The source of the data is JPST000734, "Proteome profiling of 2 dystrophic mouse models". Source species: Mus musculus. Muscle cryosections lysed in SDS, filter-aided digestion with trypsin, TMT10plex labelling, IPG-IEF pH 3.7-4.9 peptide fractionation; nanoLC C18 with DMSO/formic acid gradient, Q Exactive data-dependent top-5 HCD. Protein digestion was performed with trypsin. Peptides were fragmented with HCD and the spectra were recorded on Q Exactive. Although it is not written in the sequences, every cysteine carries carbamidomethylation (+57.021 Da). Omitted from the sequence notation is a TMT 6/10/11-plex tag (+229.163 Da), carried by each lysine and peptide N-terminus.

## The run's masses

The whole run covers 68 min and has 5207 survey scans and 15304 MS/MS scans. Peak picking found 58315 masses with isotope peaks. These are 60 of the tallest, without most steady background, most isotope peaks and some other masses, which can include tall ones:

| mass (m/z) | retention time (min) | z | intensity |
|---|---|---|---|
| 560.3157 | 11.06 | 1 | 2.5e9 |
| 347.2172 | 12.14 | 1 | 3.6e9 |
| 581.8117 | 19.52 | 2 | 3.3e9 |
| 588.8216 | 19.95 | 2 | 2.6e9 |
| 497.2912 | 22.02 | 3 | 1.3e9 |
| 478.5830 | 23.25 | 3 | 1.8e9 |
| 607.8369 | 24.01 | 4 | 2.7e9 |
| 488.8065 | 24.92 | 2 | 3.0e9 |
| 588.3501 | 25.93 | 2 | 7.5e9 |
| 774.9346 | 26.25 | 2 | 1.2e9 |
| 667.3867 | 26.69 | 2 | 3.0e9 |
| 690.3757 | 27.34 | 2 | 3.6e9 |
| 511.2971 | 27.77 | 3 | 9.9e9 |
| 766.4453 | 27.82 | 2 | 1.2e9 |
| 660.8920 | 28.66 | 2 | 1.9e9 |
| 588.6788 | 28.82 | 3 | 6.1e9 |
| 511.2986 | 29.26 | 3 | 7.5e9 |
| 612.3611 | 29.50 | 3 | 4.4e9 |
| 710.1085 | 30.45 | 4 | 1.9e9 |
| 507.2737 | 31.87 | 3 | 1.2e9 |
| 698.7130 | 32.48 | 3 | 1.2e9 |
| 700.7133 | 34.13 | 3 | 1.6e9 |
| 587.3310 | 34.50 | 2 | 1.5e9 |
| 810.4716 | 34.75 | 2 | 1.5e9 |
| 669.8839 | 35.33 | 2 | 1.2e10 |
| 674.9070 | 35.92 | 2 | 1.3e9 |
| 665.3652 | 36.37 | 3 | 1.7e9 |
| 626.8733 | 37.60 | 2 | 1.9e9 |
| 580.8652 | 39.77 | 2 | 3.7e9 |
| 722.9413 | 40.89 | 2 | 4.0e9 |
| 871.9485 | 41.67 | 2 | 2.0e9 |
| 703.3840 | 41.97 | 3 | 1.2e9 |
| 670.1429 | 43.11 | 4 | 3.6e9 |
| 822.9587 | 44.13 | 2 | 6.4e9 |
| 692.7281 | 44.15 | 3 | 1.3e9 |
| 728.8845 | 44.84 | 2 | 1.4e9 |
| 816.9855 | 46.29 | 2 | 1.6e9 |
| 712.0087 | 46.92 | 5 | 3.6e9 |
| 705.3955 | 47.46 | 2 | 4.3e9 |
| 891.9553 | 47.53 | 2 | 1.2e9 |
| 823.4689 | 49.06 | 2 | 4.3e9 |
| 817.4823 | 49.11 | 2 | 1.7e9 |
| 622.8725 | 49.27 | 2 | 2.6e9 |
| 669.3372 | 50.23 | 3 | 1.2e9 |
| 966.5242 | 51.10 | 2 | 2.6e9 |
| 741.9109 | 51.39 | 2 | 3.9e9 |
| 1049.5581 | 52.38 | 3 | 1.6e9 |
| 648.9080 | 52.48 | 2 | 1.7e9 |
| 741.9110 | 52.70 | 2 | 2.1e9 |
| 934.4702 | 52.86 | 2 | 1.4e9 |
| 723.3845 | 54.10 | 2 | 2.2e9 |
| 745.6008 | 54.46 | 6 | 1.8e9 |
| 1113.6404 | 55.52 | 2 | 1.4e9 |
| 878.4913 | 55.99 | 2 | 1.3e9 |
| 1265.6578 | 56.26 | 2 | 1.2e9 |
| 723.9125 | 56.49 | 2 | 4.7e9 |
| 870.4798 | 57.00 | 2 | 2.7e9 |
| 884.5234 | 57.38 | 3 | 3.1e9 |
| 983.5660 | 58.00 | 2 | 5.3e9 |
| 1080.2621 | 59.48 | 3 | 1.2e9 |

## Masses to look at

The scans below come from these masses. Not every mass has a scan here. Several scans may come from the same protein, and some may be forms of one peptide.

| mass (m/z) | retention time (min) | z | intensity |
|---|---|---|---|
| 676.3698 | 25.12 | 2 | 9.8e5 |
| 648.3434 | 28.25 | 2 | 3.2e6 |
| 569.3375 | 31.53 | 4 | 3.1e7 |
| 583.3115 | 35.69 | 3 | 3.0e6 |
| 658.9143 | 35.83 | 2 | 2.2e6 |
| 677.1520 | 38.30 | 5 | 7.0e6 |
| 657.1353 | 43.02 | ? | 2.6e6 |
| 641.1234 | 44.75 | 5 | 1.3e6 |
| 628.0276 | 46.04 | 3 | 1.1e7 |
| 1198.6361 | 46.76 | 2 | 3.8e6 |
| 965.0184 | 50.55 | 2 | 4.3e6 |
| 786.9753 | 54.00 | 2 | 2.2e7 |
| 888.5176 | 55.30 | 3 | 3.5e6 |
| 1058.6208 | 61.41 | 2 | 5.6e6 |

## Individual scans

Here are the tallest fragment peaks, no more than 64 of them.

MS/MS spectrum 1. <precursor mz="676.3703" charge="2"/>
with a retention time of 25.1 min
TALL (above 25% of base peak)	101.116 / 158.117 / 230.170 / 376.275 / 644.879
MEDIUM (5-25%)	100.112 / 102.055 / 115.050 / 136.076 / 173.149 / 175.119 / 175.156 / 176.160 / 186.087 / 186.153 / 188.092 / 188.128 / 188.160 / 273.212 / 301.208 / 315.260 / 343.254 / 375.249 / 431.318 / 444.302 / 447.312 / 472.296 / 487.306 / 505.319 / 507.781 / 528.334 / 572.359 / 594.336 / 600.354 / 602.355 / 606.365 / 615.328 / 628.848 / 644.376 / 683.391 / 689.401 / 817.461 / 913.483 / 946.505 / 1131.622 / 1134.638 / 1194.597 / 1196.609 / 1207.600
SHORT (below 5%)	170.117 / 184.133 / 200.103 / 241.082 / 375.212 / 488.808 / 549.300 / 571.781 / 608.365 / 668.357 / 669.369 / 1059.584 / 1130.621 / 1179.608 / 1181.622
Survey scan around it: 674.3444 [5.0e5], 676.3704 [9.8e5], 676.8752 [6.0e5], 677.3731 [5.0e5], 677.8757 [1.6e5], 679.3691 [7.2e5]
Fragment ions:
376.275	y1
608.365	y3
301.208	b1
615.328	b4
273.212	a1
102.055	immonium E
230.170	cleaved tag
First choice: ANAEEMTK
Posterior probability: 45%
Other candidates: other - 55%
Protein: Histone deacetylase 1 (Hdac1, O09106), if the peptide is right

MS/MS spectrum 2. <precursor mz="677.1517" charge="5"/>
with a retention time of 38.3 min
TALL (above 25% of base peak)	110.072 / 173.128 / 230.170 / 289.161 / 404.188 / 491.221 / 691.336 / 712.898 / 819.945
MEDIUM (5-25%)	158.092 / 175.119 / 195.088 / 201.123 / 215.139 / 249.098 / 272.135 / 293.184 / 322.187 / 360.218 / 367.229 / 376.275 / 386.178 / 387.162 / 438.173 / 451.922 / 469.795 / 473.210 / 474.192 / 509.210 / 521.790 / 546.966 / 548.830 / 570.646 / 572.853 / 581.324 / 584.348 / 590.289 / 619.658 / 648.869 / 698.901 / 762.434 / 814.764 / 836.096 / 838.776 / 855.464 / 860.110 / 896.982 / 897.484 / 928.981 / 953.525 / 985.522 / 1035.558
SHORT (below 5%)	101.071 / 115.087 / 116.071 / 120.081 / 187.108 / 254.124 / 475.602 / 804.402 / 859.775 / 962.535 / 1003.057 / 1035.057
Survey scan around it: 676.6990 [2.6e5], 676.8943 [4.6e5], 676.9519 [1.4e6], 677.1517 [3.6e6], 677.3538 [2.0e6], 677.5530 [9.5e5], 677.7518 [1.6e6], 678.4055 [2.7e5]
Fragment ions:
175.119	y1
289.161	y3
404.188	y4
491.221	y5
590.289	y6
691.336	y7
367.229	b1
581.324	b3
469.795	b4 2+
548.830	b6 2+
584.348	b7 2+
648.869	b8 2+
451.922	b9 3+
712.898	b10 2+
475.602	b10 3+
762.434	b11 2+
819.945	b12 2+
546.966	b12 3+
855.464	b13 2+
570.646	b13 3+
928.981	b14 2+
619.658	b14 3+
985.522	b15 2+
1035.057	b16 2+
836.096	b20 3+
859.775	b21 3+
158.092	y1-NH3
272.135	y3-NH3
386.178	y4-H2O
387.162	y4-NH3
473.210	y5-H2O
474.192	y5-NH3
173.128	internal TV-CO
187.108	internal VS
195.088	internal HG
201.123	internal TV
215.139	internal IT
438.173	internal HGQD
101.071	immonium Q
110.072	immonium H
230.170	cleaved tag
860.110	b21 3+ isotope
1035.558	b16 2+ isotope
First choice: HVDKGTAEGAVDAM[+15.9949]LVHGQDAITVSN[+0.9840]GGR isolated at M+1
Posterior probability: 90%
Protein: ER membrane protein complex subunit 1 (Emc1, Q8C7X2)

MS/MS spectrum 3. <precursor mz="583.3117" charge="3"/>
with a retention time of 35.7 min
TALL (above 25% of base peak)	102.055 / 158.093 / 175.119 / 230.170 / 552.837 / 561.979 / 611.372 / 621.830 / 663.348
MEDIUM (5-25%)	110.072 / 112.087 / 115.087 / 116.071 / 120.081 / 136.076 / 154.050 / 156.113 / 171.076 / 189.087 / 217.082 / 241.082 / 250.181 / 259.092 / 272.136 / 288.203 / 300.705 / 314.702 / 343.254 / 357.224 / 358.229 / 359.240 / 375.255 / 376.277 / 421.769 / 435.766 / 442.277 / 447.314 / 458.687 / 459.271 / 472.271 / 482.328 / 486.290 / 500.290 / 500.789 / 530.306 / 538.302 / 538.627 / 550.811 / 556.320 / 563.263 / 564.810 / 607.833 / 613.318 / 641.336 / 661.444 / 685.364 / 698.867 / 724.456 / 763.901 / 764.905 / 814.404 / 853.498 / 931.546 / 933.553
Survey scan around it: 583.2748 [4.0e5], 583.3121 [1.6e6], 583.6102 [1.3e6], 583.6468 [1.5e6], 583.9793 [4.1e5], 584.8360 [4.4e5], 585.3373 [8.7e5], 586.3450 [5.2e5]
Fragment ions:
175.119	y1
288.203	y2
359.240	y3
343.254	b1
250.181	b2 2+
314.702	b3 2+
435.766	b5 2+
500.290	b6 2+
564.810	b7 2+
621.830	b8 2+
158.093	y1-NH3
442.277	y4-CH4SO
556.320	y5-CH4SO
685.364	y6-CH4SO
814.404	y7-CH4SO
482.328	b2-NH3
611.372	b3-NH3
724.456	b4-NH3
853.498	b5-NH3
613.318	b8-NH3 2+
561.979	p-CH4SO 3+
102.055	immonium E
112.087	immonium R-NH3
230.170	cleaved tag
First choice: LRELEEENM[+15.9949]ALR
Posterior probability: 99%
Protein: a variant or close relative of Trafficking kinesin-binding protein 1 (Trak1, Q6PD31)

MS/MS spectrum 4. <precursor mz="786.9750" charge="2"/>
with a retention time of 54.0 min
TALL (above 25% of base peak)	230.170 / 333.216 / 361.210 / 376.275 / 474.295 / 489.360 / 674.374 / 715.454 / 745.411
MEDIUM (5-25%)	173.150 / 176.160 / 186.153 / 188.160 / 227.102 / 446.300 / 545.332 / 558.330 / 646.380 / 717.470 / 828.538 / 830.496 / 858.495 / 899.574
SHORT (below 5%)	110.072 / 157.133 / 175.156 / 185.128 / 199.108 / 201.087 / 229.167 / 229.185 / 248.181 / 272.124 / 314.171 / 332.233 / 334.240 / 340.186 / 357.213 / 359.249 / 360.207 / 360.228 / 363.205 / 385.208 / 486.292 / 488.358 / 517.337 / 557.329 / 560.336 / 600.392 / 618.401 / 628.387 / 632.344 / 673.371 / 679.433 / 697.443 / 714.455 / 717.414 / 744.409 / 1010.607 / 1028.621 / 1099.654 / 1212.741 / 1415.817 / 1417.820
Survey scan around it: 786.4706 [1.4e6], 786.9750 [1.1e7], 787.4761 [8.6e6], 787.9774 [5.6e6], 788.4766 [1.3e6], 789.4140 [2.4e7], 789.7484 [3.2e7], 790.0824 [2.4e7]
Fragment ions:
376.275	y1
489.360	y2
618.401	y3
715.454	y4
828.538	y5
899.574	y6
1028.621	y7
1099.654	y8
1212.741	y9
361.210	b1
474.295	b2
545.332	b3
674.374	b4
745.411	b5
858.495	b6
359.249	y1-NH3
600.392	y3-H2O
697.443	y4-H2O
1010.607	y7-H2O
333.216	a1
446.300	a2
517.337	a3
646.380	a4
717.414	a5
830.496	a6
157.133	internal IA-CO
185.128	internal IA
199.108	internal PE-CO
201.087	internal AE
227.102	internal PE
272.124	internal AEA
314.171	internal IAE
340.186	internal IPE
385.208	internal IAEA
230.170	cleaved tag
First choice: MIAEAIPELK
Posterior probability: 99%
Protein: Malate dehydrogenase, mitochondrial (Mdh2, P08249)

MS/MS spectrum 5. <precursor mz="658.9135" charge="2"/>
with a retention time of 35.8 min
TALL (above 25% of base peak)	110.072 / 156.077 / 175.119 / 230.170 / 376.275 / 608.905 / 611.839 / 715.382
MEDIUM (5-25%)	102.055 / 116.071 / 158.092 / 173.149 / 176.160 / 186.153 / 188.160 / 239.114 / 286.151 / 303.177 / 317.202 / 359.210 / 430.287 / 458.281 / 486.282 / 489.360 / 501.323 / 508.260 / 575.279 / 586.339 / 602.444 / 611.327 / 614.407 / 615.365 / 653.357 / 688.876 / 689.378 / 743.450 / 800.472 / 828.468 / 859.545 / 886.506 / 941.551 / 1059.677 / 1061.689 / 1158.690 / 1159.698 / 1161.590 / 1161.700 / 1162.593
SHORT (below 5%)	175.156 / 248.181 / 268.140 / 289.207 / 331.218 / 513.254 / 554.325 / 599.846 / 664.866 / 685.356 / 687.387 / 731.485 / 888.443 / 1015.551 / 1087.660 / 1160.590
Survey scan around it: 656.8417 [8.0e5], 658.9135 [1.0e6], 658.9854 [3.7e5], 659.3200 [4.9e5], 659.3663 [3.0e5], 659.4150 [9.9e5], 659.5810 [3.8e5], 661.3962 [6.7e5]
Fragment ions:
376.275	y1
489.360	y2
602.444	y3
859.545	y5
359.210	b1
458.281	b2
715.382	b4
828.468	b5
941.551	b6
331.218	a1
430.287	a2
687.387	a4
800.472	a5
102.055	immonium E
230.170	cleaved tag
First choice: EVEQLIK
Posterior probability: 40%
Other candidates: ELNEILK - 15%; other - 45%
More than one peptide fits the precursor and some of the fragments.

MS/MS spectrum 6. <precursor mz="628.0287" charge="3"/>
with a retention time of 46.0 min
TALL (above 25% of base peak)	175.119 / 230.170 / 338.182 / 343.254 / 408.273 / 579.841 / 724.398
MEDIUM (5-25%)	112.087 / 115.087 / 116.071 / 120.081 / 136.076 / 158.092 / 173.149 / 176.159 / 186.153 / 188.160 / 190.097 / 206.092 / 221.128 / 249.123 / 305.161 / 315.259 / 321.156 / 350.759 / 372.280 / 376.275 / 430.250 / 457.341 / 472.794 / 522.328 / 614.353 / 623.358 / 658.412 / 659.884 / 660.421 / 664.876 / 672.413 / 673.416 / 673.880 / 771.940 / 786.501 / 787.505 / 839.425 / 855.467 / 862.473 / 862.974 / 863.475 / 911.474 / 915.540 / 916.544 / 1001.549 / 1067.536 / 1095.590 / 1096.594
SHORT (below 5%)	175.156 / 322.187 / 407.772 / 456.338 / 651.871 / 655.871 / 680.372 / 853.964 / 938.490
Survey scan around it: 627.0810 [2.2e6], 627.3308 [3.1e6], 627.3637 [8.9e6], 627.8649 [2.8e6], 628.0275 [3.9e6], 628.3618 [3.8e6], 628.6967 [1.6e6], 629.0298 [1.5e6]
Fragment ions:
175.119	y1
322.187	y2
724.398	y6
839.425	y7
938.490	y8
1067.536	y9
343.254	b1
350.759	b2 2+
408.273	b3 2+
472.794	b4 2+
522.328	b5 2+
579.841	b6 2+
623.358	b7 2+
673.880	b8 2+
158.092	y1-NH3
305.161	y2-NH3
614.353	b7-H2O 2+
664.876	b8-H2O 2+
771.940	b10-H2O 2+
315.259	a1
221.128	internal TF-CO
249.123	internal TF
112.087	immonium R-NH3
120.081	immonium F
230.170	cleaved tag
First choice: IKN[+0.9840]EVDSTLTFR
Posterior probability: 99%
Protein: Succinate dehydrogenase [ubiquinone] iron-sulfur subunit, mitochondrial (Sdhb, Q9CQA3)

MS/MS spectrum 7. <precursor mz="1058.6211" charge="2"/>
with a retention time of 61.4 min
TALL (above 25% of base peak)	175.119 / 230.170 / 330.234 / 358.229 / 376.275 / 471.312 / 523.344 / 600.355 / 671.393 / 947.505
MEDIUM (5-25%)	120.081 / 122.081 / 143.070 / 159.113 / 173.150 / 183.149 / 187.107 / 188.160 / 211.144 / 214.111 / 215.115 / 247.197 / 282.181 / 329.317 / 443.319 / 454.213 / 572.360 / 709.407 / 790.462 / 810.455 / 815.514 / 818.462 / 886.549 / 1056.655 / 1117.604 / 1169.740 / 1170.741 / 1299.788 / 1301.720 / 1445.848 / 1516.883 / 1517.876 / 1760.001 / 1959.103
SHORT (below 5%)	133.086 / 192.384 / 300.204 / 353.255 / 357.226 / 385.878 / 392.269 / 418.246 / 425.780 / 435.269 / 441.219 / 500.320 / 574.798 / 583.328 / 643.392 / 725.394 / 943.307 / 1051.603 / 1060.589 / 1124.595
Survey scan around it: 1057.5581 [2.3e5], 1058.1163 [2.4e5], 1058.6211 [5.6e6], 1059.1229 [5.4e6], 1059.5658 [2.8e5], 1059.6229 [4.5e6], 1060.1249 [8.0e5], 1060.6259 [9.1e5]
Fragment ions:
175.119	y1
435.269	y3
815.514	y7
886.549	y8
500.320	y9 2+
1056.655	y10
1169.740	y11
1445.848	y13
1516.883	y14
358.229	b1
471.312	b2
600.355	b3
671.393	b4
818.462	b5
947.505	b6
1060.589	b7
1117.604	b8
1301.720	b10
418.246	y3-NH3
583.328	b3-NH3
330.234	a1
443.319	a2
572.360	a3
643.392	a4
790.462	a5
183.149	internal PI-CO
211.144	internal PI
282.181	internal LAP
120.081	immonium F
230.170	cleaved tag
First choice: QLEAFELGLAPIAVFLR
Posterior probability: 99%
Protein: Dystonin (Dst, Q91ZU6)

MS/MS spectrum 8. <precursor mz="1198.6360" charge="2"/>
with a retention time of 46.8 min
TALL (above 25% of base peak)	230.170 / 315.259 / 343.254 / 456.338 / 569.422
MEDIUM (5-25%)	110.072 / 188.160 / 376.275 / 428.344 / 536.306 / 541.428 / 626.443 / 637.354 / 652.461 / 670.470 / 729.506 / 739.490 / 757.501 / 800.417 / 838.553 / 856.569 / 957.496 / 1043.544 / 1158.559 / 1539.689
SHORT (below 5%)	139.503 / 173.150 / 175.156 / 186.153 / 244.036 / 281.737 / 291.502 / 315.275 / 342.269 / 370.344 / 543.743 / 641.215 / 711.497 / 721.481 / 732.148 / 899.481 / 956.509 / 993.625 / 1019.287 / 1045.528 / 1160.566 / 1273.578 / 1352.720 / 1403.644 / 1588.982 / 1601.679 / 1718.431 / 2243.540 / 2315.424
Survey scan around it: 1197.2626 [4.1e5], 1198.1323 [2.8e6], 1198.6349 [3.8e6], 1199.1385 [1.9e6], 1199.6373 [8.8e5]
Fragment ions:
376.275	y1
536.306	y2
637.354	y3
800.417	y4
899.481	y5
956.509	y6
1043.544	y7
1158.559	y8
1539.689	y11
343.254	b1
456.338	b2
569.422	b3
670.470	b4
757.501	b5
856.569	b6
993.625	b7
1352.720	b10
652.461	b4-H2O
739.490	b5-H2O
838.553	b6-H2O
315.259	a1
428.344	a2
541.428	a3
729.506	a5
110.072	immonium H
230.170	cleaved tag
First choice: LLLTSVHEDDSGVYTCK isolated at M+1
Posterior probability: 99%
Protein: Striated muscle-specific serine/threonine-protein kinase (Speg, Q62407)

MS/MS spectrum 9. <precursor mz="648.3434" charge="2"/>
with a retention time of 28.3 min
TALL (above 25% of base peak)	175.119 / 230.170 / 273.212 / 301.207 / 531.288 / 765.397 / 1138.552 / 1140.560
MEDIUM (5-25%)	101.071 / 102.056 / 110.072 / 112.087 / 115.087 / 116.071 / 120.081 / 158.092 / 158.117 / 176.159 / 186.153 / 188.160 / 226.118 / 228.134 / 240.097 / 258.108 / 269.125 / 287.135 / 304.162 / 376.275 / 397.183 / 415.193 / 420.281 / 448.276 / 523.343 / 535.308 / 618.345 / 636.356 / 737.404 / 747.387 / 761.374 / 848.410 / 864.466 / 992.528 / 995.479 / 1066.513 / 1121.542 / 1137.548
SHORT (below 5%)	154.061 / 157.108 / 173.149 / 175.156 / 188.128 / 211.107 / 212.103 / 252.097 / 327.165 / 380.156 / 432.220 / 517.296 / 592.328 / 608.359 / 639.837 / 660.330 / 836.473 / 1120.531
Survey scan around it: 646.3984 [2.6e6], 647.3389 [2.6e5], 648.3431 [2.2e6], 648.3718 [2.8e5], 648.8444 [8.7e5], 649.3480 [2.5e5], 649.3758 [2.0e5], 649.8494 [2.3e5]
Fragment ions:
175.119	y1
304.162	y2
432.220	y3
531.288	y4
660.330	y5
761.374	y6
848.410	y7
995.479	y8
301.207	b1
448.276	b2
535.308	b3
636.356	b4
765.397	b5
864.466	b6
992.528	b7
157.108	y1-H2O
158.092	y1-NH3
287.135	y2-NH3
415.193	y3-NH3
517.296	b3-H2O
618.345	b4-H2O
747.387	b5-H2O
273.212	a1
420.281	a2
608.359	a4
737.404	a5
836.473	a6
228.134	internal VQ
240.097	internal QE-H2O
258.108	internal QE
101.071	immonium Q
102.056	immonium E
112.087	immonium R-NH3
120.081	immonium F
230.170	cleaved tag
First choice: AFSTEVQER
Posterior probability: 99%
Protein: Rho guanine nucleotide exchange factor 40 (Arhgef40, Q3UPH7)

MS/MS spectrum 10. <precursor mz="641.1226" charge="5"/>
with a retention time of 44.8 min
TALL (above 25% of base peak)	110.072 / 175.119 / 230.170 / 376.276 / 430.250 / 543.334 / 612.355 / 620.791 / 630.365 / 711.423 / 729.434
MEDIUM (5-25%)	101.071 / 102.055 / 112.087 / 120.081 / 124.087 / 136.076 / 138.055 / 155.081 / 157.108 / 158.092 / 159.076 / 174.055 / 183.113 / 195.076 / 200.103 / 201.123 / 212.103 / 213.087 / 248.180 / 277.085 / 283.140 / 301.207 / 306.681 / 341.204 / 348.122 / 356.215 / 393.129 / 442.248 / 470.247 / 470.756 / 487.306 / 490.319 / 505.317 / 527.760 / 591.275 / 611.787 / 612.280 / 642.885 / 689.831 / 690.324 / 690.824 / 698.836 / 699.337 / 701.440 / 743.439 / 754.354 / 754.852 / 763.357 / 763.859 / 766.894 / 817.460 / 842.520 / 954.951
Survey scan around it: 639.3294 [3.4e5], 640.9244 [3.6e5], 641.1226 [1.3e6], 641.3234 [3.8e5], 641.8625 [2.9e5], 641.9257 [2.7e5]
Fragment ions:
175.119	y1
341.204	y5 2+
470.247	y7 2+
527.760	y8 2+
620.791	y10 2+
698.836	y12 2+
763.357	y13 2+
301.207	b1
430.250	b2
543.334	b3
630.365	b4
729.434	b5
842.520	b6
157.108	y1-H2O
158.092	y1-NH3
611.787	y10-H2O 2+
612.280	y10-NH3 2+
689.831	y12-H2O 2+
690.324	y12-NH3 2+
754.354	y13-H2O 2+
754.852	y13-NH3 2+
612.355	b4-H2O
711.423	b5-H2O
701.440	a5
159.076	internal SA
183.113	internal LS-H2O
200.103	internal AQ
201.123	internal LS
277.085	internal M[+15.9949]E
348.122	internal AM[+15.9949]E
101.071	immonium Q
102.055	immonium E
110.072	immonium H
112.087	immonium R-NH3
230.170	cleaved tag
690.824	y12-NH3 2+ isotope
699.337	y12 2+ isotope
763.859	y13 2+ isotope
First choice: AELSVLSAQTAM[+15.9949]EVEGVGEDEEHRGRR isolated at M+1
Posterior probability: 99%
Protein: Striated muscle-specific serine/threonine-protein kinase (Speg, Q62407)

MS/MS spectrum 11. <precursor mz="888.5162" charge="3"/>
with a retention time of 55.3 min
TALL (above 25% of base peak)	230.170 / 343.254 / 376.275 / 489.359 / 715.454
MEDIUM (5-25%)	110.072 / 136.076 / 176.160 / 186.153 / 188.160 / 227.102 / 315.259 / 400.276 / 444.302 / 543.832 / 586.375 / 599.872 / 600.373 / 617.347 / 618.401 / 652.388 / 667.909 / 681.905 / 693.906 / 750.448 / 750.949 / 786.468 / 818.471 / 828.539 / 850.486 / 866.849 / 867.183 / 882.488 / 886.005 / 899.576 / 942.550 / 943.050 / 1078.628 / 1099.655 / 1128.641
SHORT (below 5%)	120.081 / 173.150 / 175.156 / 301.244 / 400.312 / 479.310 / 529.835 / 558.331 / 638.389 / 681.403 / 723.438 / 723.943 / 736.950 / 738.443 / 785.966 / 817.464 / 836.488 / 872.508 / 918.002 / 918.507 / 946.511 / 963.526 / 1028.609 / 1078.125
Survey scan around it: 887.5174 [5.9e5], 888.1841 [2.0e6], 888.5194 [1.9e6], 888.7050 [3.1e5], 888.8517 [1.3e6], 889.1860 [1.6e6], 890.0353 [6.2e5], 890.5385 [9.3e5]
Fragment ions:
376.275	y1
489.359	y2
618.401	y3
715.454	y4
828.539	y5
899.576	y6
1028.609	y7
1099.655	y8
343.254	b1
444.302	b2
817.464	b5
946.511	b6
652.388	b7 2+
882.488	b11 2+
918.002	b12 2+
315.259	a1
918.507	a6
866.849	p-CH4SO 3+
120.081	immonium F
230.170	cleaved tag
818.471	b5 isotope
867.183	p-CH4SO 3+ isotope
First choice: ITPFEEKM[+15.9949]IAEAIPELK isolated at M+1
Posterior probability: 99%
Protein: Malate dehydrogenase, mitochondrial (Mdh2, P08249)

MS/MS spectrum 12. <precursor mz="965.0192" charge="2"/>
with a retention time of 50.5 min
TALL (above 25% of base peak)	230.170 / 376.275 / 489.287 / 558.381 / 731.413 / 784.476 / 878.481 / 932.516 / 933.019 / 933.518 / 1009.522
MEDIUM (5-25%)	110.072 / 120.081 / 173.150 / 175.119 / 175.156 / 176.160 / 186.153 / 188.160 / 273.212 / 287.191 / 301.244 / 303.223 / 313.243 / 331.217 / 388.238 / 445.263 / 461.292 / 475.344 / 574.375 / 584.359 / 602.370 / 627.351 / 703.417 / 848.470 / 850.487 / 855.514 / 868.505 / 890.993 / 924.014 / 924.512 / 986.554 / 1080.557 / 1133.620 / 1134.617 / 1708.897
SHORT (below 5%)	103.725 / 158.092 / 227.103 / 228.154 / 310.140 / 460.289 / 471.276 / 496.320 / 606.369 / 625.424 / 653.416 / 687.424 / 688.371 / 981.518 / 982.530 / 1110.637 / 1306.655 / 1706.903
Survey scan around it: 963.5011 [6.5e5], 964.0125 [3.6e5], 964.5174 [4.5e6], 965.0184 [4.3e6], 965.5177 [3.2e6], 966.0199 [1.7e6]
Fragment ions:
376.275	y1
475.344	y2
848.470	y5
331.217	b1
388.238	b2
489.287	b3
602.370	b4
731.413	b5
878.481	b6
1009.522	b7
1080.557	b8
1306.655	b10
558.381	y3-CH4SO
687.424	y4-CH4SO
784.476	y5-CH4SO
855.514	y6-CH4SO
986.554	y7-CH4SO
1133.620	y8-CH4SO
471.276	b3-H2O
584.359	b4-H2O
303.223	a1
461.292	a3
574.375	a4
703.417	a5
850.487	a6
932.516	p-CH4SO 2+
120.081	immonium F
230.170	cleaved tag
933.019	p-CH4SO 2+ isotope
933.518	p-CH4SO 2+ 2nd isotope
1134.617	y8-CH4SO isotope
First choice: TGTLEFMAPEM[+15.9949]VK isolated at M+1
Posterior probability: 99%
Protein: Striated muscle-specific serine/threonine-protein kinase (Speg, Q62407)

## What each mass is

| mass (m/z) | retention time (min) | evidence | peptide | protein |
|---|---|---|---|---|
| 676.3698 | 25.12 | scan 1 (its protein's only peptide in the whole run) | ANAEEMTK (only a guess) | Hdac1, if the peptide is right (rests on one peptide) |
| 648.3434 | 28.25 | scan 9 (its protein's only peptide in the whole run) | AFSTEVQER | Arhgef40 (rests on one peptide) |
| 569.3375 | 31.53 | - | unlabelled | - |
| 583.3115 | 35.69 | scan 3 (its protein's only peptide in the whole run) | LRELEEENM[+15.9949]ALR | a variant or close relative of Trak1 (rests on one peptide) |
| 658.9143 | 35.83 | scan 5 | EVEQLIK (only a guess) | - |
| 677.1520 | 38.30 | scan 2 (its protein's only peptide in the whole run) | HVDKGTAEGAVDAM[+15.9949]LVHGQDAITVSN[+0.9840]GGR isolated at M+1 | Emc1 (rests on one peptide) |
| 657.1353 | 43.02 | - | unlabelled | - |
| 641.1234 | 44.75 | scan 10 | AELSVLSAQTAM[+15.9949]EVEGVGEDEEHRGRR isolated at M+1 | Speg |
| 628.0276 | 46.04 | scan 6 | IKN[+0.9840]EVDSTLTFR | Sdhb |
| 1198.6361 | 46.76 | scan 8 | LLLTSVHEDDSGVYTCK isolated at M+1 | Speg |
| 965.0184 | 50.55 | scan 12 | TGTLEFMAPEM[+15.9949]VK isolated at M+1 | Speg |
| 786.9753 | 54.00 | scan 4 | MIAEAIPELK | Mdh2 |
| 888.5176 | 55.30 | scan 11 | ITPFEEKM[+15.9949]IAEAIPELK isolated at M+1 | Mdh2 |
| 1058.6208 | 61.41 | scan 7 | QLEAFELGLAPIAVFLR | Dst |

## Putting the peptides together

- Scans 4 and 11: 2 peptides of Malate dehydrogenase, mitochondrial (Mdh2, P08249). These scans cover residues 308-324 of its 338 residues.
- Scans 8, 10 and 12: 3 peptides of Striated muscle-specific serine/threonine-protein kinase (Speg, Q62407). These scans cover residues 1031-1047, 1575-1601 and 3117-3129 of its 3262 residues.